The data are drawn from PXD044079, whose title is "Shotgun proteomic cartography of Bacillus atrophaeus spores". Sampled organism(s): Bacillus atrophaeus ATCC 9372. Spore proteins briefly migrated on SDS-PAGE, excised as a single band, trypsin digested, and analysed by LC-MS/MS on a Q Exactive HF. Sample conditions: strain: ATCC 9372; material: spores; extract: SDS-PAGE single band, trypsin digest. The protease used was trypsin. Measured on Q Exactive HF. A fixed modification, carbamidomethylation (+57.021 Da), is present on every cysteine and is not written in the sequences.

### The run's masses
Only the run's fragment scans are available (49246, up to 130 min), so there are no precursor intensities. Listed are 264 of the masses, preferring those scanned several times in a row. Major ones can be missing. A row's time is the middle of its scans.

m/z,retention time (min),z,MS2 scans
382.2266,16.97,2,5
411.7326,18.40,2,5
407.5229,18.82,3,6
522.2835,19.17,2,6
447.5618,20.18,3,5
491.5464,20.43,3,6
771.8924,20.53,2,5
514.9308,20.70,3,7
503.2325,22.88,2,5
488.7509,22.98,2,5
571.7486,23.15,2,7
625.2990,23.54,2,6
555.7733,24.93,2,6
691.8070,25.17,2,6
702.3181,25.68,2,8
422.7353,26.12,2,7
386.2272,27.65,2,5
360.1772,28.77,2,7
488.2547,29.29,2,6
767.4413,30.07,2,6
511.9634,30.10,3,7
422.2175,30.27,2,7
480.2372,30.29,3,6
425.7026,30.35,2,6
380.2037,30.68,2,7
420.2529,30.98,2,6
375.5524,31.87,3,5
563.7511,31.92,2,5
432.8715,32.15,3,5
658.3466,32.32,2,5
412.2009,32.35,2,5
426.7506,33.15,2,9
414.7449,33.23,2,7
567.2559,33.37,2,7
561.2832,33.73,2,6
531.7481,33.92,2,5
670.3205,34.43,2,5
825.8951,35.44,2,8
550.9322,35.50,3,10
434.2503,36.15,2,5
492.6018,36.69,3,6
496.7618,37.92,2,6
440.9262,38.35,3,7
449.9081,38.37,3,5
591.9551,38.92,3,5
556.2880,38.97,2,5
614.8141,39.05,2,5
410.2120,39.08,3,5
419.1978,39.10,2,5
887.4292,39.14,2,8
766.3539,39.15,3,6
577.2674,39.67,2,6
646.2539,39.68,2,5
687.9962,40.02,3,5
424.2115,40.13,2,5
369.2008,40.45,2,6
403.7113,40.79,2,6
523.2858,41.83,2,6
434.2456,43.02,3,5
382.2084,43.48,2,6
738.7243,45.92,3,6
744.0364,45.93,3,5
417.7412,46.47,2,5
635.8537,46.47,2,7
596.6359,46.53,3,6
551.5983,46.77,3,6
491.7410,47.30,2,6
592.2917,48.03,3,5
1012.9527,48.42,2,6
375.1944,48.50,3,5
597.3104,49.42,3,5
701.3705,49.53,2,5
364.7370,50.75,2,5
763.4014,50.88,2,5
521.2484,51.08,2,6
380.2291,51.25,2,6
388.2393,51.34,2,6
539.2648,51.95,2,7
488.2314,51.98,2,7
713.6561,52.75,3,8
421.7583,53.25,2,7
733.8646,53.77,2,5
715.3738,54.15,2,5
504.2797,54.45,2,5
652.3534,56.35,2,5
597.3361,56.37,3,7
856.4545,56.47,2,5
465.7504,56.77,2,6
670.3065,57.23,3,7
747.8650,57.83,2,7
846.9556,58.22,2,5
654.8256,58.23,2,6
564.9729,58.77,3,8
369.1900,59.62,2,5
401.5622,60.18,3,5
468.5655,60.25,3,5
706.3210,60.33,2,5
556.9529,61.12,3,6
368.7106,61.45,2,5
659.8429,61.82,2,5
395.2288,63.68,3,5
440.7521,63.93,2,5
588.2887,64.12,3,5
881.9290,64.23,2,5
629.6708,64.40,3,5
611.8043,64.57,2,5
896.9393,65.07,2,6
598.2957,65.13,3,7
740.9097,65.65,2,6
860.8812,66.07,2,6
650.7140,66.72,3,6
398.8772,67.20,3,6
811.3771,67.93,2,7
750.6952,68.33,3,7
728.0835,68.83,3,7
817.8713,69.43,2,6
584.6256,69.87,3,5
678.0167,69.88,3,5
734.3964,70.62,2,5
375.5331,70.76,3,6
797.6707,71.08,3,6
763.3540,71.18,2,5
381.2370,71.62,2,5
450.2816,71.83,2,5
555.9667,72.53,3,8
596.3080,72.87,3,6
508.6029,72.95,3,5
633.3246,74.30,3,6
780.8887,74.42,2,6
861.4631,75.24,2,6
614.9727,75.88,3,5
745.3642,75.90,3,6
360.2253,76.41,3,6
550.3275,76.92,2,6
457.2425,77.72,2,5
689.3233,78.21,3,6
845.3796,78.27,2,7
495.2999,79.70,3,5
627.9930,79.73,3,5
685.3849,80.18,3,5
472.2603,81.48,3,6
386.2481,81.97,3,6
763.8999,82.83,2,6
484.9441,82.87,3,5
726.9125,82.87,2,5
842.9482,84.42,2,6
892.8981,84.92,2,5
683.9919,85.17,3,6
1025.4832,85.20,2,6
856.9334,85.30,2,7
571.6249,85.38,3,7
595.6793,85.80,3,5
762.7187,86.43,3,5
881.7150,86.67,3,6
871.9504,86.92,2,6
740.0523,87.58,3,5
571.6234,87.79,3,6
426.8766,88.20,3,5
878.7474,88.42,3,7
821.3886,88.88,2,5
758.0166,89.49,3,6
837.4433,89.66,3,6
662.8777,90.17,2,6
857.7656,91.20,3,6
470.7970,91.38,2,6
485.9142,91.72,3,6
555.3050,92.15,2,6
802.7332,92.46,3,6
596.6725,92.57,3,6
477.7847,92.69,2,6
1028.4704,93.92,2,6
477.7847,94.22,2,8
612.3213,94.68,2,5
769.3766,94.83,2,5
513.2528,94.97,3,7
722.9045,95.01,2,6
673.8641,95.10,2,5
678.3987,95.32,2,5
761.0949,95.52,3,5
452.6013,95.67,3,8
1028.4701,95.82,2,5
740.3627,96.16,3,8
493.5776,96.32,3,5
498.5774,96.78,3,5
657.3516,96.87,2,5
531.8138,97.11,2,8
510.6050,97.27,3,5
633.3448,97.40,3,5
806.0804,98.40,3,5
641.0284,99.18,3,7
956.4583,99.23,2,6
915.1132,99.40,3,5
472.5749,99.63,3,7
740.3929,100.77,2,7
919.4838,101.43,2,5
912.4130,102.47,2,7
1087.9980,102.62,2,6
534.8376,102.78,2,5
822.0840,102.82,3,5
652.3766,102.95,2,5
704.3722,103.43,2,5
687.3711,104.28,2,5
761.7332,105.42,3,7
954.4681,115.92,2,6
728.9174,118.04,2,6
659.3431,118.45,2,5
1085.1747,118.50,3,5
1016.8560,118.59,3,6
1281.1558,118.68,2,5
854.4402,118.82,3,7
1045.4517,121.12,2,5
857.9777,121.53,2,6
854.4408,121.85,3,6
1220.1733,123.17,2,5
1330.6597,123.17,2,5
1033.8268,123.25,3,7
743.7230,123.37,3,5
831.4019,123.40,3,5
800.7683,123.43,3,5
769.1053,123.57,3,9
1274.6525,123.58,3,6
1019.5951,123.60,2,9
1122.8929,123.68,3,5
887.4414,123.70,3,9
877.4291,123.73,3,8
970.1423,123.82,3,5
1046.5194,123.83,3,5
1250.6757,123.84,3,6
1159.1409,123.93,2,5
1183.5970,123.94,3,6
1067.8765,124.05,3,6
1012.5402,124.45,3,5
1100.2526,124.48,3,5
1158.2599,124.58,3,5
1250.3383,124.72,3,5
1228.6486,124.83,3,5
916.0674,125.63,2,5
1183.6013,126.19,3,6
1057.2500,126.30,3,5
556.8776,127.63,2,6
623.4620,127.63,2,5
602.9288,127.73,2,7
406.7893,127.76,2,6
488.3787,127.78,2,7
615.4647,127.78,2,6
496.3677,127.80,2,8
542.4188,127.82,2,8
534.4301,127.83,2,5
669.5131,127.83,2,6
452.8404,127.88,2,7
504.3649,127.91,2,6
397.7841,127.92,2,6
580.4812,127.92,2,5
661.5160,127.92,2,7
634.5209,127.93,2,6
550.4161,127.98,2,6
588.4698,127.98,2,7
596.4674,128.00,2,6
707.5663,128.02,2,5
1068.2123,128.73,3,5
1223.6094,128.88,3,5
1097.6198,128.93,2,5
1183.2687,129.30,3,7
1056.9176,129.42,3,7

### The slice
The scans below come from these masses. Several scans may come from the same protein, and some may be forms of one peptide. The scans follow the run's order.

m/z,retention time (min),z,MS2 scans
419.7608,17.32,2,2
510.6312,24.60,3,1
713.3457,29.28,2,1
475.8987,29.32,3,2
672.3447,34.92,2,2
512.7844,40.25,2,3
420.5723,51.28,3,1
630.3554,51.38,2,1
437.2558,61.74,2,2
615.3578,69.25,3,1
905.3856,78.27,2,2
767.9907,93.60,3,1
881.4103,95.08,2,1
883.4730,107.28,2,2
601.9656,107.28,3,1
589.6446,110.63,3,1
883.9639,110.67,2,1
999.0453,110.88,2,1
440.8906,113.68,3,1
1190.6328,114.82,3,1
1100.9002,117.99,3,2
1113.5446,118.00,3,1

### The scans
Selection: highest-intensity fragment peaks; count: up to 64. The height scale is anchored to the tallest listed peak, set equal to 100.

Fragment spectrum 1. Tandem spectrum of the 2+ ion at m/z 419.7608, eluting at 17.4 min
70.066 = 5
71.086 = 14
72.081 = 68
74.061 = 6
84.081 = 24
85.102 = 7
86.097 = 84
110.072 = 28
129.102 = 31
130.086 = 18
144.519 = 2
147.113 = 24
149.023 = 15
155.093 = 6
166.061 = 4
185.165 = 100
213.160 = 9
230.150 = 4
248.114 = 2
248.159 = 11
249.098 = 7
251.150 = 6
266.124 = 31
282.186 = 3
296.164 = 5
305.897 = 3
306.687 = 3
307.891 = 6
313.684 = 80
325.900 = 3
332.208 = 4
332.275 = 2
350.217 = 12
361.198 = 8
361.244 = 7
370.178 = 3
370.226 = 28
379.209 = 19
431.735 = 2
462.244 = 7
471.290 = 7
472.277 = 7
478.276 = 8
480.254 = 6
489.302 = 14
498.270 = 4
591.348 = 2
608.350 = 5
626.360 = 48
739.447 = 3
Putative peptide: VIHQLTK
ID confidence: almost certain, 99%
From: Probable transaldolase (tal, A0ABM5M2D4)
Fragment annotation:
- 147.11: y1 +K
- 248.16: y2 +T
- 361.24: y3 +L
- 489.30: y4 +Q
- 626.36: y5 +H
- 313.68: y5++
- 739.45: y6 +I
- 370.23: y6++
- 213.16: b2 +VI
- 350.22: b3 +H
- 478.28: b4 +Q
- 129.10: y1-H2O
- 130.09: y1-NH3
- 230.15: y2-H2O
- 471.29: y4-H2O
- 472.28: y4-NH3
- 608.35: y5-H2O
- 332.21: b3-H2O
- 185.17: a2
- 251.15: IH internal
- 266.12: HQ internal
- 379.21: IHQ internal
- 480.25: HQLT internal
- 72.08: imm(V)
- 74.06: imm(T)
- 84.08: imm(K-NH3)
- 86.10: imm(L/I)
- 110.07: imm(H)

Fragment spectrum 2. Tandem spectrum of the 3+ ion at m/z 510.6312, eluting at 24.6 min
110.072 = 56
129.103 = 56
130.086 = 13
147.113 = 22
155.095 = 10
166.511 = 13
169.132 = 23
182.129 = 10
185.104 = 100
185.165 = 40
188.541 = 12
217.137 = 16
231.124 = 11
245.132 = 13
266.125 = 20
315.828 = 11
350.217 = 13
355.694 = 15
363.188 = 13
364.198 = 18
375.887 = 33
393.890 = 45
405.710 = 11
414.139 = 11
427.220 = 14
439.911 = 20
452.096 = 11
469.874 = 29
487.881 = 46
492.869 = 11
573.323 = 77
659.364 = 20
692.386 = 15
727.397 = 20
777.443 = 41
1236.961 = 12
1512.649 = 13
Relative to scan 1, this peptide measures about 691.36 Da heavier. Shared peaks include that scan's b3 and y1. Moved by the same mass, divided by the ion's charge: scan 1's y5++ to 659.36 (y11++ here).
Putative peptide: VIHQLTKHPLTDK
ID confidence: almost certain, 99%
From: Probable transaldolase (tal, A0ABM5M2D4)
Fragment annotation:
- 147.11: y1 +K
- 363.19: y3 +TD
- 573.32: y5 +PL
- 355.69: y6++ +H
- 659.36: y11++
- 439.91: y11+++
- 350.22: b3 +VIH
- 692.39: b12++
- 129.10: y1-H2O
- 130.09: y1-NH3
- 185.17: a2
- 427.22: PLTD internal
- 110.07: imm(H)

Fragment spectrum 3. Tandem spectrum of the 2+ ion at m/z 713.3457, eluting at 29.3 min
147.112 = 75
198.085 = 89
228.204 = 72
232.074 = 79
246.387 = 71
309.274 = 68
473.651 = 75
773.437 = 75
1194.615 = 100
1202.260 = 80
Putative peptide: ACGSYNGKDINVK
ID confidence: highly likely, 90%
From: Large ribosomal subunit protein bL32 (rpmF, A0ABM5LWB7)
Fragment annotation:
- 147.11: y1 +K
- 773.44: y7
- 1194.62: y11
- 232.07: b2 +AC

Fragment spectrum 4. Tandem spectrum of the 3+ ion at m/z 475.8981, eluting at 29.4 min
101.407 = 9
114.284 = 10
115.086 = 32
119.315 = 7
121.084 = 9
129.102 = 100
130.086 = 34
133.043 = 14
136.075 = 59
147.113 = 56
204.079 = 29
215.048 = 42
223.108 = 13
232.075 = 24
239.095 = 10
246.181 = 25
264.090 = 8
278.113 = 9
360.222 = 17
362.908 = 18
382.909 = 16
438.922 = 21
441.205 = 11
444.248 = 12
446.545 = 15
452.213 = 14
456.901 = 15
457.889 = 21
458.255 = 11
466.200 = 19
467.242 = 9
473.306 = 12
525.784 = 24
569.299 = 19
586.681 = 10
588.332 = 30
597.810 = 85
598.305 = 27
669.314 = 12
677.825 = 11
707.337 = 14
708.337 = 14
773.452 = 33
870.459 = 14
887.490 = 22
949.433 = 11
The same neutral mass as scan 3, at another charge and at about the same time. Recurring here: scan 3's b2, y1 and y7.
Putative peptide: ACGSYNGKDINVK
ID confidence: almost certain, 99%
From: Large ribosomal subunit protein bL32 (rpmF, A0ABM5LWB7)
Fragment annotation:
- 147.11: y1 +K
- 246.18: y2 +V
- 360.22: y3 +N
- 473.31: y4 +I
- 588.33: y5 +D
- 773.45: y7 +GK
- 887.49: y8 +N
- 444.25: y8++
- 525.78: y9++ +Y
- 569.30: y10++ +S
- 597.81: y11++ +G
- 677.83: y12++ +C
- 232.08: b2 +AC
- 129.10: y1-H2O
- 130.09: y1-NH3
- 870.46: y8-NH3
- 669.31: y12-NH3++
- 204.08: a2
- 278.11: YN internal
- 133.04: imm(C(cam))
- 136.08: imm(Y)

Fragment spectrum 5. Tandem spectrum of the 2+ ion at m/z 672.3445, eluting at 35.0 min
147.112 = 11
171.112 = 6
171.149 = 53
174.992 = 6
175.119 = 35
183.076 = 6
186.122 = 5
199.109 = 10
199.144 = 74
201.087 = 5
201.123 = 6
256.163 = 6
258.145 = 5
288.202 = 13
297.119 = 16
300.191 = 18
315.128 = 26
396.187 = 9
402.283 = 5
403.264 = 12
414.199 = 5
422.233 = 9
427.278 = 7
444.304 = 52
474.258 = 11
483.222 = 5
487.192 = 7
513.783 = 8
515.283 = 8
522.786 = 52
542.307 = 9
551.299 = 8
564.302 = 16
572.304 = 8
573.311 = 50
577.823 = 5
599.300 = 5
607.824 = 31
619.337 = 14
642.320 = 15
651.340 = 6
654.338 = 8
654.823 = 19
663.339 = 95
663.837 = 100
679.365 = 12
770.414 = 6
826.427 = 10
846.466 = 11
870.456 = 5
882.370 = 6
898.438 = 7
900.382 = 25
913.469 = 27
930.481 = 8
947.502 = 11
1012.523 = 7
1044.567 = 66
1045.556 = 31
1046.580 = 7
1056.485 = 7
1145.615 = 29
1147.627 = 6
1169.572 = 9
Putative peptide: EANVSFHDRLR
ID confidence: almost certain, 99%
From: Probable transaldolase (tal, A0ABM5M2D4)
Fragment annotation:
- 175.12: y1 +R
- 288.20: y2 +L
- 444.30: y3 +R
- 422.23: y6++ +FHD
- 930.48: y7 +S
- 515.28: y8++ +V
- 572.30: y9++ +N
- 607.82: y10++ +A
- 201.09: b2 +EA
- 315.13: b3 +N
- 414.20: b4 +V
- 900.38: b8
- 1056.49: b9 +R
- 1169.57: b10 +L
- 427.28: y3-NH3
- 542.31: y4-NH3
- 679.37: y5-NH3
- 826.43: y6-NH3
- 913.47: y7-NH3
- 1012.52: y8-NH3
- 183.08: b2-H2O
- 297.12: b3-H2O
- 396.19: b4-H2O
- 483.22: b5-H2O
- 882.37: b8-H2O
- 663.34: prec-H2O++
- 663.84: prec-NH3++
- 487.19: SFHD internal

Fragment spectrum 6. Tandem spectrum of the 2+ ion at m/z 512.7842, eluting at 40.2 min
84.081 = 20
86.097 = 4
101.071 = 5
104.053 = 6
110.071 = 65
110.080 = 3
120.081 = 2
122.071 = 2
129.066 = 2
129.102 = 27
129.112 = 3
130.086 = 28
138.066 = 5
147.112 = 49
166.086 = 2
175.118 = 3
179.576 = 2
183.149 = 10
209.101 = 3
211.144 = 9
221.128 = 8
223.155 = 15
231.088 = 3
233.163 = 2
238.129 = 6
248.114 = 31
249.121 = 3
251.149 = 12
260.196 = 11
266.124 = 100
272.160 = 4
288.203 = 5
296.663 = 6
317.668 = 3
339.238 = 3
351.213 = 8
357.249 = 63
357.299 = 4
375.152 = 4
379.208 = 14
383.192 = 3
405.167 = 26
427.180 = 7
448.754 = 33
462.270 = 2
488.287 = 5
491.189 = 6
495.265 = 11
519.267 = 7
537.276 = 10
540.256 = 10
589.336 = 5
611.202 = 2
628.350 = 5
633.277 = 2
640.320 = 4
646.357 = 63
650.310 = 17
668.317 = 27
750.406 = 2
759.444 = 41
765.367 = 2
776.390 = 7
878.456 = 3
Putative peptide: GAHIGTMPLK
ID confidence: almost certain, 99%
From: Probable transaldolase (tal, A0ABM5M2D4)
Fragment annotation:
- 147.11: y1 +K
- 260.20: y2 +L
- 357.25: y3 +P
- 488.29: y4 +M
- 589.34: y5 +T
- 646.36: y6 +G
- 759.44: y7 +I
- 448.75: y8++ +H
- 129.07: b2 +GA
- 266.12: b3 +H
- 379.21: b4 +I
- 537.28: b6 +GT
- 668.32: b7 +M
- 765.37: b8 +P
- 383.19: b8++
- 878.46: b9 +L
- 129.10: y1-H2O
- 130.09: y1-NH3
- 339.24: y3-H2O
- 628.35: y6-H2O
- 248.11: b3-H2O
- 519.27: b6-H2O
- 650.31: b7-H2O
- 101.07: a2
- 238.13: a3
- 351.21: a4
- 640.32: a7
- 183.15: PL-CO internal
- 209.10: AH internal
- 211.14: PL internal
- 223.16: HI-CO internal
- 251.15: HI internal
- 272.16: IGT internal
- 84.08: imm(K-NH3)
- 86.10: imm(L/I)
- 104.05: imm(M)
- 110.07: imm(H)

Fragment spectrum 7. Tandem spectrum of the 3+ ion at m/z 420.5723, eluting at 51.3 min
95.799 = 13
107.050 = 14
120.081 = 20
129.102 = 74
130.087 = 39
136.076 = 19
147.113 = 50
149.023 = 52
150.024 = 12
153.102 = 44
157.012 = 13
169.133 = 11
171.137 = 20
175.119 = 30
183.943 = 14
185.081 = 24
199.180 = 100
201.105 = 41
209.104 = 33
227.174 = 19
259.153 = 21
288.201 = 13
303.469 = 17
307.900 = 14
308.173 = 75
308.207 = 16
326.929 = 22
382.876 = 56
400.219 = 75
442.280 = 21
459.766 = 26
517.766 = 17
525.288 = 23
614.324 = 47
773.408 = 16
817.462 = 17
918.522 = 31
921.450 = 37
Putative peptide: IPMTSDGLKAVK
ID confidence: highly likely, 90%
From: Probable transaldolase (tal, A0ABM5M2D4)
Fragment annotation:
- 147.11: y1 +K
- 308.21: y6++
- 817.46: y8 +SD
- 918.52: y9 +T
- 459.77: y9++
- 525.29: y10++ +M
- 382.88: y11+++ +P
- 129.10: y1-H2O
- 130.09: y1-NH3

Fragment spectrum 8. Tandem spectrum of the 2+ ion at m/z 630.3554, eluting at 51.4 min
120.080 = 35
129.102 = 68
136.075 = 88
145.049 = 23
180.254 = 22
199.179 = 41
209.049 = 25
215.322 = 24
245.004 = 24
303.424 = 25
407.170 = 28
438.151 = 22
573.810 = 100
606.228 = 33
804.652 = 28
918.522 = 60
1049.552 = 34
Putative peptide: IPMTSDGLKAVK
ID confidence: highly likely, 90%
From: Probable transaldolase (tal, A0ABM5M2D4)
Fragment annotation:
- 918.52: y9
- 1049.55: y10 +M
- 573.81: y11++ +P
- 129.10: y1-H2O

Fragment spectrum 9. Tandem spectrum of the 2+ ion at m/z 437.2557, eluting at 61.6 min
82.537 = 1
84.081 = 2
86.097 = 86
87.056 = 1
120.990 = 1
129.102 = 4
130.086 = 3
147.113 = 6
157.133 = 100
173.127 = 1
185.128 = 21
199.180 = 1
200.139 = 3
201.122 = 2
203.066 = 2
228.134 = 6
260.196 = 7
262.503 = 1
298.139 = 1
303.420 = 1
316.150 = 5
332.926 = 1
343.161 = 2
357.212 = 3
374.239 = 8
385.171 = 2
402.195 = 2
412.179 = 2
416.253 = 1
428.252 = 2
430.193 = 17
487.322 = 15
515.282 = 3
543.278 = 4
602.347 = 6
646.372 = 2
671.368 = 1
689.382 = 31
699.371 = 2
Putative peptide: ALSDLNIK
ID confidence: almost certain, 99%
From: Probable transaldolase (tal, A0ABM5M2D4)
Fragment annotation:
- 147.11: y1 +K
- 260.20: y2 +I
- 374.24: y3 +N
- 487.32: y4 +L
- 602.35: y5 +D
- 689.38: y6 +S
- 185.13: b2 +AL
- 129.10: y1-H2O
- 130.09: y1-NH3
- 357.21: y3-NH3
- 671.37: y6-H2O
- 157.13: a2
- 428.25: prec-H2O++
- 173.13: LS-CO internal
- 200.14: LN-CO internal
- 201.12: LS internal
- 203.07: SD internal
- 228.13: LN internal
- 298.14: LSD-H2O internal
- 316.15: LSD internal
- 343.16: DLN internal
- 430.19: SDLN internal
- 84.08: imm(K-NH3)
- 86.10: imm(L/I)
- 87.06: imm(N)

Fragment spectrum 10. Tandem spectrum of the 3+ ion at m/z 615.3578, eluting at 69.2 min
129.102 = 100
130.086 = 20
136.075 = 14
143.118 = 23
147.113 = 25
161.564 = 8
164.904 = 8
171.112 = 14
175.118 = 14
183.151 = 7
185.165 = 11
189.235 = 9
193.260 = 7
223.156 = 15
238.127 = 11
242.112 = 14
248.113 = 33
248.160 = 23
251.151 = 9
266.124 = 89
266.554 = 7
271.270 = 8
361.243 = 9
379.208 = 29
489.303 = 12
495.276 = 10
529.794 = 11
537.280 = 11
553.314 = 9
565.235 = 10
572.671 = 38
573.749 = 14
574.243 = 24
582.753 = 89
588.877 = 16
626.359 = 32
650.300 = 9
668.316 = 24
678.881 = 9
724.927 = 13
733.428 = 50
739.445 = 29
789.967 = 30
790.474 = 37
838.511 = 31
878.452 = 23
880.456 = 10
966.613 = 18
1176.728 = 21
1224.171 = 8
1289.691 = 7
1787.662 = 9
Relative to scan 6, this peptide measures about 819.50 Da heavier. The peaks in common include scan 6's b3, b4, b6, b7, b9 and y1.
Putative peptide: GAHIGTMPLKVIHQLTK
ID confidence: almost certain, 99%
From: Probable transaldolase (tal, A0ABM5M2D4)
Fragment annotation:
- 147.11: y1 +K
- 248.16: y2 +T
- 361.24: y3 +L
- 489.30: y4 +Q
- 626.36: y5 +H
- 739.45: y6 +I
- 838.51: y7 +V
- 966.61: y8 +K
- 588.88: y10++ +PL
- 733.43: y13++ +GTM
- 789.97: y14++ +I
- 572.67: y15+++ +H
- 266.12: b3 +GAH
- 379.21: b4 +I
- 537.28: b6 +GT
- 668.32: b7 +M
- 878.45: b9 +PL
- 553.31: b11++ +KV
- 129.10: y1-H2O
- 130.09: y1-NH3
- 248.11: b3-H2O
- 650.30: b7-H2O
- 238.13: a3
- 143.12: IG-CO internal
- 171.11: IG internal
- 223.16: HI-CO internal
- 251.15: HI internal
- 790.47: y14++ iso1

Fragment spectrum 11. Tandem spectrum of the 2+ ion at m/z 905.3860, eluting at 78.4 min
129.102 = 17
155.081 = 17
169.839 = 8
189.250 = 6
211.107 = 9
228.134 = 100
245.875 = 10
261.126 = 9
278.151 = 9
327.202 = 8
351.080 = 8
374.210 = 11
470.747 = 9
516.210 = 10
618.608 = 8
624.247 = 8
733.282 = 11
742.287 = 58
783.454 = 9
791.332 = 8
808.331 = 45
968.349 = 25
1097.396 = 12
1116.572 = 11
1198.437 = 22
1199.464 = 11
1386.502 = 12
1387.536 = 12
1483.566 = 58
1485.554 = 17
Putative peptide: LNVPGMTECPSCGEMK
ID confidence: almost certain, 99%
From: Large ribosomal subunit protein bL32 (rpmF, A0ABM5LWB7)
Fragment annotation:
- 278.15: y2 +MK
- 624.25: y5 +CGE
- 808.33: y7 +PS
- 1097.40: y9 +EC
- 1386.50: y12 +GMT
- 1483.57: y13 +P
- 742.29: y13++
- 228.13: b2 +LN
- 327.20: b3 +V
- 129.10: y1-H2O
- 261.13: y2-NH3
- 733.28: y13-H2O++
- 211.11: b2-NH3
- 155.08: PG internal
- 516.21: PGMTE internal

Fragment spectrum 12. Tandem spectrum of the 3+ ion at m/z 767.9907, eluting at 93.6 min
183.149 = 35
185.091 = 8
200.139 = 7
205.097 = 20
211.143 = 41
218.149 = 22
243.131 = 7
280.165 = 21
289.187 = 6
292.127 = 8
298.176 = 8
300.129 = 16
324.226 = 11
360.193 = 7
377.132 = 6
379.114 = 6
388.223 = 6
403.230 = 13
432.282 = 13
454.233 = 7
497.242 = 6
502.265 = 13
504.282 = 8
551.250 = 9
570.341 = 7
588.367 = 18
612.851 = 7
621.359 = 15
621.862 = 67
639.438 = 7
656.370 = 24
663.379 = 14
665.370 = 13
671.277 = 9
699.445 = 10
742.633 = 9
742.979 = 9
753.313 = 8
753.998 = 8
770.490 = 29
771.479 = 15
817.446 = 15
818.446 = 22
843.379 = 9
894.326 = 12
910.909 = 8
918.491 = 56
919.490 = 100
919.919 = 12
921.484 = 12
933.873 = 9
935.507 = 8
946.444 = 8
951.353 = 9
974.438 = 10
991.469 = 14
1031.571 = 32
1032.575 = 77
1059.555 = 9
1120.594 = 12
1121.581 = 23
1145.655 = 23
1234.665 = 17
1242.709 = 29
Putative peptide: unassigned

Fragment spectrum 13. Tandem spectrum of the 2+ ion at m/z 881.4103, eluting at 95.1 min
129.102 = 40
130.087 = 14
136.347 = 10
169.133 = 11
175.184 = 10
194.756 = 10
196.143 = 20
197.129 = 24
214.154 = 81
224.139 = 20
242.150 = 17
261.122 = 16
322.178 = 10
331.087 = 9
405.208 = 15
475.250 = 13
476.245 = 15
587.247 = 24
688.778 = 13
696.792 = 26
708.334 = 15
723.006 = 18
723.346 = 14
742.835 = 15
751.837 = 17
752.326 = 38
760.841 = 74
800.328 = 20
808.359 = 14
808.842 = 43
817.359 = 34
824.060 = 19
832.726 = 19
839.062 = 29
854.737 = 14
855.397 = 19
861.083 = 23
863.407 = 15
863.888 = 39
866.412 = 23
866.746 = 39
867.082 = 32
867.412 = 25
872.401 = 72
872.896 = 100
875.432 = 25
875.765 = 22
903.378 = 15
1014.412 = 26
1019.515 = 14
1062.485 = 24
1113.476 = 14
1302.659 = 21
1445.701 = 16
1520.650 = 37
Putative peptide: M[Oxidation]DFHQIDIDRWNR
ID confidence: about even, 60%
Not ruled out: something else, about even, 40%
From: Chloramphenicol acetyltransferase (BATR1942_06305, A0ABM5LWU5), if the peptide is right
Fragment annotation:
- 475.25: y3 +WNR
- 903.38: b7
- 1113.48: b9-H2O
- 872.40: prec-H2O++
- 872.90: prec-NH3++

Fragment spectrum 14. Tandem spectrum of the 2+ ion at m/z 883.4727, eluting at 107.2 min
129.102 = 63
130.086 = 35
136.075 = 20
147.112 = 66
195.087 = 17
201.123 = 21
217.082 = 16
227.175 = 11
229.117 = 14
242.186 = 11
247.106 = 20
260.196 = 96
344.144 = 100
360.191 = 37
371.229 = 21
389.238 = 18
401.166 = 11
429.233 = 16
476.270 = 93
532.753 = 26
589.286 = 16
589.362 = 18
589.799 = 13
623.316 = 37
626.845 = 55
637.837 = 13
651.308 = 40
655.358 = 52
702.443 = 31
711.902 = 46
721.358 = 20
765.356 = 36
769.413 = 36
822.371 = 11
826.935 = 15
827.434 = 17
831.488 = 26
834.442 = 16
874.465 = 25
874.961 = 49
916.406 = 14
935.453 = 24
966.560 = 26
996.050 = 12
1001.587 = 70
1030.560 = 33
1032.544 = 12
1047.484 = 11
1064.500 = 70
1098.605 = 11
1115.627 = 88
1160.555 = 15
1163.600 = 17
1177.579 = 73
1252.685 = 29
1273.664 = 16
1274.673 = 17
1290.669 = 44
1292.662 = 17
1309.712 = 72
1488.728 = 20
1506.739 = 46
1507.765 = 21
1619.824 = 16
Putative peptide: LDDIGHNGLELISEIK
ID confidence: almost certain, 99%
From: Probable transaldolase (tal, A0ABM5M2D4)
Fragment annotation:
- 147.11: y1 +K
- 260.20: y2 +I
- 389.24: y3 +E
- 476.27: y4 +S
- 589.36: y5 +I
- 702.44: y6 +L
- 831.49: y7 +E
- 1001.59: y9 +GL
- 1115.63: y10 +N
- 1252.69: y11 +H
- 626.85: y11++
- 1309.71: y12 +G
- 655.36: y12++
- 711.90: y13++ +I
- 769.41: y14++ +D
- 826.94: y15++ +D
- 229.12: b2 +LD
- 344.14: b3 +D
- 651.31: b6 +IGH
- 765.36: b7 +N
- 822.37: b8 +G
- 935.45: b9 +L
- 1064.50: b10 +E
- 532.75: b10++
- 1177.58: b11 +L
- 1290.67: b12 +I
- 1506.74: b14 +SE
- 1619.82: b15 +I
- 129.10: y1-H2O
- 130.09: y1-NH3
- 242.19: y2-H2O
- 371.23: y3-H2O
- 1098.61: y10-NH3
- 1047.48: b10-NH3
- 1160.56: b11-NH3
- 1488.73: b14-H2O
- 201.12: a2
- 623.32: a6
- 874.47: prec-H2O++
- 874.96: prec-NH3++
- 195.09: GH internal
- 217.08: SE internal
- 227.18: LI internal
- 401.17: DDIG internal
- 827.43: y15++ iso1

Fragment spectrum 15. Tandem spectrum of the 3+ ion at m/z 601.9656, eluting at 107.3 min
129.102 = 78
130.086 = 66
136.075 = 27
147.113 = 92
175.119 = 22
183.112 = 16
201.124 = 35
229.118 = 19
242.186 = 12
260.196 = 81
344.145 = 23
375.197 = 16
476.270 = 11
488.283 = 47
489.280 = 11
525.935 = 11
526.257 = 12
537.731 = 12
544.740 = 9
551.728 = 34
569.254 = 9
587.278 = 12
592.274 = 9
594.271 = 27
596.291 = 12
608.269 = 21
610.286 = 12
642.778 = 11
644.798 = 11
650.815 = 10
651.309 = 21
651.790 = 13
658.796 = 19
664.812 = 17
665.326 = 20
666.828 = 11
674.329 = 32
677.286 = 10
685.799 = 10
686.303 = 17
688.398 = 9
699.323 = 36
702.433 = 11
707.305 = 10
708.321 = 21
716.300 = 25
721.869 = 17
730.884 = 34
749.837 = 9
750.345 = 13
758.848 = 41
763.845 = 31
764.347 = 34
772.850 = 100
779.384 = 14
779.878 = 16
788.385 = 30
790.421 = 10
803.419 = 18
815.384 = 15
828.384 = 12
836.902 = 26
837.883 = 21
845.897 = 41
Compared with scan 14, the neutral mass is about 37.94 Da heavier. The peaks in common include scan 14's b2, b3, b6, y1, y2, y4 and y6. Shifted by that mass, divided by the ion's charge: that scan's b10++ to 551.73, y12++ to 674.33, y13++ to 730.88, y14++ to 788.39, y15++ to 845.90.
Putative peptide: LDDIGHNGLELISEIK + a calcium ion in place of two protons (+37.947 Da) (site open)
ID confidence: highly likely, 90%
From: Probable transaldolase (tal, A0ABM5M2D4)
Fragment annotation:
- 147.11: y1 +K
- 260.20: y2 +I
- 476.27: y4 +SE
- 702.43: y6 +LI
- 674.33: y12++
- 730.88: y13++ +I
- 788.39: y14++ +D
- 845.90: y15++ +D
- 229.12: b2 +LD
- 344.15: b3 +D
- 651.31: b6 +IGH
- 551.73: b10++
- 608.27: b11++ +L
- 664.81: b12++ +I
- 708.32: b13++ +S
- 772.85: b14++ +E
- 129.10: y1-H2O
- 130.09: y1-NH3
- 242.19: y2-H2O
- 665.33: y12-H2O++
- 721.87: y13-H2O++
- 779.38: y14-H2O++
- 779.88: y14-NH3++
- 836.90: y15-H2O++
- 699.32: b13-H2O++
- 763.85: b14-H2O++
- 201.12: a2
- 596.29: prec-NH3+++
- 764.35: b14-H2O++ iso1

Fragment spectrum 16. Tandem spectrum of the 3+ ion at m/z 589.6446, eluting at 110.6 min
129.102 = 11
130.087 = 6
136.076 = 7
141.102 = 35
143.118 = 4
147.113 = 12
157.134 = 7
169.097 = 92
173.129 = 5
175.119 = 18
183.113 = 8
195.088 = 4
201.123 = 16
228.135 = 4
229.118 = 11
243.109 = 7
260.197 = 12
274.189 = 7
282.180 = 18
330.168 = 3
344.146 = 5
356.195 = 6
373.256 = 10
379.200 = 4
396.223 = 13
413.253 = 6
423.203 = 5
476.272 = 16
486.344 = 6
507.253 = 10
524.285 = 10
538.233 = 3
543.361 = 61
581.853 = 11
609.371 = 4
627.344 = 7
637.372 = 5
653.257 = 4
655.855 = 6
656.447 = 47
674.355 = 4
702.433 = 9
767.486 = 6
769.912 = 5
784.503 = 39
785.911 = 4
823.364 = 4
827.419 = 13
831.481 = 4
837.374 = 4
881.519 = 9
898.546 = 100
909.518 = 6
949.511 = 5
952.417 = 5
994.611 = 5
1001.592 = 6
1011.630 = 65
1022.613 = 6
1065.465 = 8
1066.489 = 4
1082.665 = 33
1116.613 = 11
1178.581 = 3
Against scan 14, the neutral mass is about 0.98 Da heavier. The peaks in common include scan 14's b2, b3, y1, y2, y4, y6, y7 and y9. Moved by the same mass, divided by the ion's charge: that scan's b8 to 823.36, b10 to 1065.47, b11 to 1178.58, y10 to 1116.61, y11++ to 627.34.
Putative peptide: LDDIGHN[Deamidated]GLELISEIK
ID confidence: almost certain, 99%
From: Probable transaldolase (tal, A0ABM5M2D4)
Fragment annotation:
- 147.11: y1 +K
- 260.20: y2 +I
- 476.27: y4 +SE
- 702.43: y6 +LI
- 831.48: y7 +E
- 1001.59: y9 +GL
- 1116.61: y10 +N[Deamidated]
- 627.34: y11++ +H
- 655.86: y12++ +G
- 769.91: y14++ +DI
- 827.42: y15++ +D
- 229.12: b2 +LD
- 344.15: b3 +D
- 823.36: b8
- 1065.47: b10 +LE
- 1178.58: b11 +L
- 129.10: y1-H2O
- 130.09: y1-NH3
- 201.12: a2

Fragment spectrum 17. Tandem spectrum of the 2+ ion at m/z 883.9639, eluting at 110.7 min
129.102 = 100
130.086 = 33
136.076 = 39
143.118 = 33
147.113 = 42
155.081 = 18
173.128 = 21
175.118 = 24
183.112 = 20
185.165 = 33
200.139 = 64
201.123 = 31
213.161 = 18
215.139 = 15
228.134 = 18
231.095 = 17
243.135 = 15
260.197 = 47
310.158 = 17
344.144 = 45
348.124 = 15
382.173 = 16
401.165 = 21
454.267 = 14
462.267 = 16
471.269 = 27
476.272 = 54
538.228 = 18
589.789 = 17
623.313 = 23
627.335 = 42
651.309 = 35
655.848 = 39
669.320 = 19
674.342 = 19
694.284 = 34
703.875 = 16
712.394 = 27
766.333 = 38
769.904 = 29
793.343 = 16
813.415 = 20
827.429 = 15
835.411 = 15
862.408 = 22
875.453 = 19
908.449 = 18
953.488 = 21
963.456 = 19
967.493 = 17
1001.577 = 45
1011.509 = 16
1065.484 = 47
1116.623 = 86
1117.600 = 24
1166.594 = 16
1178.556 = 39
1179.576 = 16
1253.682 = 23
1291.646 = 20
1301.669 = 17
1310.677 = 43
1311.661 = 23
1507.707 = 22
The same neutral mass as scan 16, at another charge and at about the same time. Shared peaks include scan 16's y2, y4, y9, y10, y11++, y12++, y14++ and y15++.
Putative peptide: LDDIGHN[Deamidated]GLELISEIK
ID confidence: almost certain, 99%
From: Probable transaldolase (tal, A0ABM5M2D4)
Fragment annotation:
- 147.11: y1 +K
- 260.20: y2 +I
- 476.27: y4 +SE
- 1001.58: y9
- 1116.62: y10 +N[Deamidated]
- 1253.68: y11 +H
- 627.34: y11++
- 1310.68: y12 +G
- 655.85: y12++
- 712.39: y13++ +I
- 769.90: y14++ +D
- 827.43: y15++ +D
- 344.14: b3 +LDD
- 651.31: b6 +IGH
- 766.33: b7 +N[Deamidated]
- 1065.48: b10 +GLE
- 1178.56: b11 +L
- 589.79: b11++
- 1291.65: b12 +I
- 1507.71: b14 +SE
- 129.10: y1-H2O
- 130.09: y1-NH3
- 703.88: y13-NH3++
- 201.12: a2
- 623.31: a6
- 875.45: prec-NH3++
- 215.14: LE-CO internal
- 243.14: LE internal
- 401.17: DDIG internal

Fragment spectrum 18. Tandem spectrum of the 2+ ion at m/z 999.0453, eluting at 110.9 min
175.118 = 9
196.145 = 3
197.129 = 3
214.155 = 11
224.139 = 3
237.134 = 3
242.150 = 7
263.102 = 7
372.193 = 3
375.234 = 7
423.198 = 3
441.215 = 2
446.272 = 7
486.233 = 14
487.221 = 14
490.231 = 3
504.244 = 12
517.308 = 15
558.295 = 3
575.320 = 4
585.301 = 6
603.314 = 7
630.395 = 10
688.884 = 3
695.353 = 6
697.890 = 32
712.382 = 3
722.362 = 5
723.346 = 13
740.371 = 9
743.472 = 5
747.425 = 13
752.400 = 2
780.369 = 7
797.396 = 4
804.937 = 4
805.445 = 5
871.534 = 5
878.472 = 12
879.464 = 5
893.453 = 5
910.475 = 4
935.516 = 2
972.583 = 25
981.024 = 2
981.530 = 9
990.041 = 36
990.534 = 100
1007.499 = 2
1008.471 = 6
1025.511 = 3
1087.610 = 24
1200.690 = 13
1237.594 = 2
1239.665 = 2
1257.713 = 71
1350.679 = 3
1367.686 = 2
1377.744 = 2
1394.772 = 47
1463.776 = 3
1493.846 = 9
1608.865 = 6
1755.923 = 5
Putative peptide: QIFDVHGLDTQIIAASIR
ID confidence: almost certain, 99%
From: Probable transaldolase (tal, A0ABM5M2D4)
Fragment annotation:
- 175.12: y1 +R
- 375.23: y3 +SI
- 446.27: y4 +A
- 517.31: y5 +A
- 630.40: y6 +I
- 743.47: y7 +I
- 871.53: y8 +Q
- 972.58: y9 +T
- 1087.61: y10 +D
- 1200.69: y11 +L
- 1257.71: y12 +G
- 1394.77: y13 +H
- 697.89: y13++
- 1493.85: y14 +V
- 747.43: y14++
- 1608.87: y15 +D
- 804.94: y15++
- 1755.92: y16 +F
- 878.47: y16++
- 242.15: b2 +QI
- 504.24: b4 +FD
- 603.31: b5 +V
- 740.37: b6 +H
- 797.40: b7 +G
- 910.48: b8 +L
- 1025.51: b9 +D
- 1367.69: b12 +TQI
- 1377.74: y13-NH3
- 688.88: y13-H2O++
- 224.14: b2-H2O
- 372.19: b3-NH3
- 486.23: b4-H2O
- 487.22: b4-NH3
- 585.30: b5-H2O
- 722.36: b6-H2O
- 723.35: b6-NH3
- 780.37: b7-NH3
- 893.45: b8-NH3
- 1007.50: b9-H2O
- 1008.47: b9-NH3
- 214.16: a2
- 575.32: a5
- 990.04: prec-H2O++
- 990.53: prec-NH3++
- 237.13: VH internal
- 263.10: FD internal
- 423.20: HGLD internal
- 805.45: y15++ iso1

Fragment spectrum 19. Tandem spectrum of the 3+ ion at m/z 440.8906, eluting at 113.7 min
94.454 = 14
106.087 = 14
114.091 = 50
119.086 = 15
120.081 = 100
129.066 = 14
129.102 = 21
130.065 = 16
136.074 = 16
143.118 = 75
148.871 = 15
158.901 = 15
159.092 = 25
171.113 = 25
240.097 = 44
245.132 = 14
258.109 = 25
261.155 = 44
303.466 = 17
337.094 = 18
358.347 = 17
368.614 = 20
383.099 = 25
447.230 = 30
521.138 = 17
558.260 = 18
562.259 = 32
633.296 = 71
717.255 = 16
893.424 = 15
Putative peptide: GIEQFLADWNK
ID confidence: almost certain, 99%
From: Probable transaldolase (tal, A0ABM5M2D4)
Fragment annotation:
- 261.16: y2 +NK
- 447.23: y3 +W
- 562.26: y4 +D
- 633.30: y5 +A
- 171.11: b2 +GI
- 129.10: y1-H2O
- 558.26: b5-NH3
- 143.12: a2
- 240.10: EQ-H2O internal
- 258.11: EQ internal
- 120.08: imm(F)
- 159.09: imm(W)

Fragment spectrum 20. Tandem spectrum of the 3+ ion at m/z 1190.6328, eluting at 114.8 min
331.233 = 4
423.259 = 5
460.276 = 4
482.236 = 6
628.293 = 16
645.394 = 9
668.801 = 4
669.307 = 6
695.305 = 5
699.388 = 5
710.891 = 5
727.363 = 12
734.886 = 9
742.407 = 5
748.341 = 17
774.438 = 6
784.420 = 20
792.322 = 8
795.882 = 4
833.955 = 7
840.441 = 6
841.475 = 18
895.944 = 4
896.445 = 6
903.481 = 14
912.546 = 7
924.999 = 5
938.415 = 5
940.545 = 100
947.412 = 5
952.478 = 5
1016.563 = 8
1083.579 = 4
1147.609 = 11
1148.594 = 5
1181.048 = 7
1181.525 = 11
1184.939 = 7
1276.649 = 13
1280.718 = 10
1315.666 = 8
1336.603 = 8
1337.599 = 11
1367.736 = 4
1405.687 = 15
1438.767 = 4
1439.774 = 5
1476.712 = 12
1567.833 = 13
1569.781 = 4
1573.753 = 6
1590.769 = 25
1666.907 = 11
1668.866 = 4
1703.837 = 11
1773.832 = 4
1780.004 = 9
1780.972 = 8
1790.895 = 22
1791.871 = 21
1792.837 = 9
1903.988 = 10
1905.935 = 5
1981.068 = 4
Putative peptide: LREITEVVPGSVSAEVISLNAEEMIEEGKELAK
ID confidence: highly likely, 90%
From: Probable transaldolase (tal, A0ABM5M2D4)
Fragment annotation:
- 331.23: y3 +LAK
- 460.28: y4 +E
- 645.39: y6 +GK
- 774.44: y7 +E
- 903.48: y8 +E
- 1016.56: y9 +I
- 1147.61: y10 +M
- 1276.65: y11 +E
- 1405.69: y12 +E
- 1476.71: y13 +A
- 1590.77: y14 +N
- 795.88: y14++
- 1703.84: y15 +L
- 1790.90: y16 +S
- 895.94: y16++
- 1903.99: y17 +I
- 952.48: y17++
- 1315.67: y25++
- 742.41: b6
- 841.48: b7 +V
- 940.55: b8 +V
- 1280.72: b12
- 1367.74: b13 +S
- 1438.77: b14 +A
- 1567.83: b15 +E
- 784.42: b15++
- 1666.91: b16 +V
- 833.96: b16++
- 1780.00: b17 +I
- 1573.75: y14-NH3
- 1773.83: y16-NH3
- 710.89: b14-H2O++
- 925.00: b18-H2O++
- 912.55: a8
- 1184.94: prec-NH3+++
- 896.45: y16++ iso1
- 1439.77: b14 iso1

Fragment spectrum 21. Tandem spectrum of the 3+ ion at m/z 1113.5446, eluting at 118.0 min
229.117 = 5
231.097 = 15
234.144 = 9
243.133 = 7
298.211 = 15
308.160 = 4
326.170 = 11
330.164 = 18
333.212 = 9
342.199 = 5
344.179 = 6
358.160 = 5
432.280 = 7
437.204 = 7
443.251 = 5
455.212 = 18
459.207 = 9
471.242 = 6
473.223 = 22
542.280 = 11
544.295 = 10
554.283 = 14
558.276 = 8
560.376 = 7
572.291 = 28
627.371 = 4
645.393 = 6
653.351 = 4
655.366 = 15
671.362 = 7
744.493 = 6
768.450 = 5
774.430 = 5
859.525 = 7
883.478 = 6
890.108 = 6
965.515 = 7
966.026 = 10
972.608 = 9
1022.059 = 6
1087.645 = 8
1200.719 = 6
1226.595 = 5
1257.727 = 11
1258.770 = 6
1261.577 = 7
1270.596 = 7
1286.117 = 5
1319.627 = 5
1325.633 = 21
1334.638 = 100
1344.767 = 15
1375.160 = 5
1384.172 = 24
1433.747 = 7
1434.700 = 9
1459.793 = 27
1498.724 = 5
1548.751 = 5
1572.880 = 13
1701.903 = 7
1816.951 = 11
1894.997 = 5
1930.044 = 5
Putative peptide: EITEVVPGSVSAEVISLNAEEMIEEGKELAK and a calcium ion in place of two protons (+37.947 Da), position not fixed by the fragments
ID confidence: about even, 40%
Not ruled out: something else, about even, 60%
From: Probable transaldolase (tal, A0ABM5M2D4), if the peptide is right
Fragment annotation:
- 645.39: y6
- 774.43: y7 +E
- 1286.12: y24++
- 1334.64: y25++ +P
- 1384.17: y26++ +V
- 243.13: b2 +EI
- 344.18: b3 +T
- 473.22: b4 +E
- 572.29: b5 +V
- 671.36: b6 +V
- 1548.75: b15
- 443.25: y4-NH3
- 627.37: y6-H2O
- 1325.63: y25-H2O++
- 1375.16: y26-H2O++
- 326.17: b3-H2O
- 455.21: b4-H2O
- 554.28: b5-H2O
- 653.35: b6-H2O
- 544.30: a5
- 229.12: EV internal
- 231.10: TE internal
- 330.16: TEV internal

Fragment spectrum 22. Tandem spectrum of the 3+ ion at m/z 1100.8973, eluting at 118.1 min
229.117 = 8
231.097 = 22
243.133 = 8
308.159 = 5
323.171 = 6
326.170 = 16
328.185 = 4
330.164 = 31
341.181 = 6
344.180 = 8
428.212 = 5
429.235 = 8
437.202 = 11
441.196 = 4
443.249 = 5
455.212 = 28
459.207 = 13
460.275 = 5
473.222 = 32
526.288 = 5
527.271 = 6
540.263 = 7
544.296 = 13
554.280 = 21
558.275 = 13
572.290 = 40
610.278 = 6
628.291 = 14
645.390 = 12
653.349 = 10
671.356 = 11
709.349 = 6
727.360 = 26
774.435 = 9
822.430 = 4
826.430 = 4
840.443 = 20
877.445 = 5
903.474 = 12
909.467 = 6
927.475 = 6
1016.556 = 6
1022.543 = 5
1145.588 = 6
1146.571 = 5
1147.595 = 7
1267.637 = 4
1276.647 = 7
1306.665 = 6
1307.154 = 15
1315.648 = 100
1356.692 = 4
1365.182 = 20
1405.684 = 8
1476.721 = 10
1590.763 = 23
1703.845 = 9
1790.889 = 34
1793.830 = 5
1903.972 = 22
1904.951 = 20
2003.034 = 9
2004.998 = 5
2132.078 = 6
Against scan 20, the neutral mass is about 269.21 Da lighter. Shared peaks include scan 20's y11, y12, y13, y14, y15, y16, y17 and y25++.
Putative peptide: EITEVVPGSVSAEVISLNAEEMIEEGKELAK
ID confidence: almost certain, 99%
From: Probable transaldolase (tal, A0ABM5M2D4)
Fragment annotation:
- 460.28: y4
- 645.39: y6 +GK
- 774.44: y7 +E
- 903.47: y8 +E
- 1016.56: y9 +I
- 1147.60: y10 +M
- 1276.65: y11 +E
- 1405.68: y12 +E
- 1476.72: y13 +A
- 1590.76: y14 +N
- 1703.85: y15 +L
- 1790.89: y16 +S
- 1903.97: y17 +I
- 2003.03: y18 +V
- 2132.08: y19 +E
- 1145.59: y21++ +SA
- 1315.65: y25++
- 1365.18: y26++ +V
- 243.13: b2 +EI
- 344.18: b3 +T
- 473.22: b4 +E
- 572.29: b5 +V
- 671.36: b6 +V
- 443.25: y4-NH3
- 1306.67: y25-H2O++
- 1307.15: y25-NH3++
- 1356.69: y26-NH3++
- 326.17: b3-H2O
- 455.21: b4-H2O
- 554.28: b5-H2O
- 653.35: b6-H2O
- 544.30: a5
- 229.12: EV internal
- 231.10: TE internal
- 328.19: EVV internal
- 330.16: TEV internal
- 341.18: VPGS internal
- 428.21: LNAE internal
- 429.24: TEVV internal

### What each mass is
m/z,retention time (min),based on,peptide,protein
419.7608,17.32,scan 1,VIHQLTK,tal
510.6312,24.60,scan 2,VIHQLTKHPLTDK,tal
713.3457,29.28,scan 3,ACGSYNGKDINVK,rpmF
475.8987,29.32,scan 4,ACGSYNGKDINVK,rpmF
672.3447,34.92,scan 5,EANVSFHDRLR,tal
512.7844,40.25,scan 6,GAHIGTMPLK,tal
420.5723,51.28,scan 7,IPMTSDGLKAVK,tal
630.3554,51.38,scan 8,IPMTSDGLKAVK,tal
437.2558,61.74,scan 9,ALSDLNIK,tal
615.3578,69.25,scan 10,GAHIGTMPLKVIHQLTK,tal
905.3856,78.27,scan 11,LNVPGMTECPSCGEMK,rpmF
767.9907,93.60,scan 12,unlabelled,-
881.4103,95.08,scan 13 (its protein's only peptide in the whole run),M[Oxidation]DFHQIDIDRWNR (uncertain),"Chloramphenicol acetyltransferase (A0ABM5LWU5), if the peptide is right (rests on one peptide)"
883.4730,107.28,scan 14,LDDIGHNGLELISEIK,tal
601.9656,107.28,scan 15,"LDDIGHNGLELISEIK plus a calcium ion in place of two protons (+37.947 Da), site not determined",tal
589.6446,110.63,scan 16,LDDIGHN[Deamidated]GLELISEIK,tal
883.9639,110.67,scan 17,LDDIGHN[Deamidated]GLELISEIK,tal
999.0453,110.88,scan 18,QIFDVHGLDTQIIAASIR,tal
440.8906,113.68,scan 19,GIEQFLADWNK,tal
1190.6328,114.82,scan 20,LREITEVVPGSVSAEVISLNAEEMIEEGKELAK,tal
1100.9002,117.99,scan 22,EITEVVPGSVSAEVISLNAEEMIEEGKELAK,tal
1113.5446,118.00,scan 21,EITEVVPGSVSAEVISLNAEEMIEEGKELAK + a calcium ion in place of two protons (+37.947 Da) (site open) (only a guess),"tal, if the peptide is right"

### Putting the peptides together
- Scans 1, 2, 5, 6, 7, 8, 9, 10, 14, 15, 16, 17, 18, 19, 20 and 22: 12 peptides of Probable transaldolase (tal, A0ABM5M2D4). These scans cover residues 35-76, 85-104, 134-167 and 179-212 of its 212 residues. Scan 21 may belong here too.
- Scans 3, 4 and 11: 2 peptides of Large ribosomal subunit protein bL32 (rpmF, A0ABM5LWB7). These scans cover residues 22-37 and 45-57 of its 59 residues.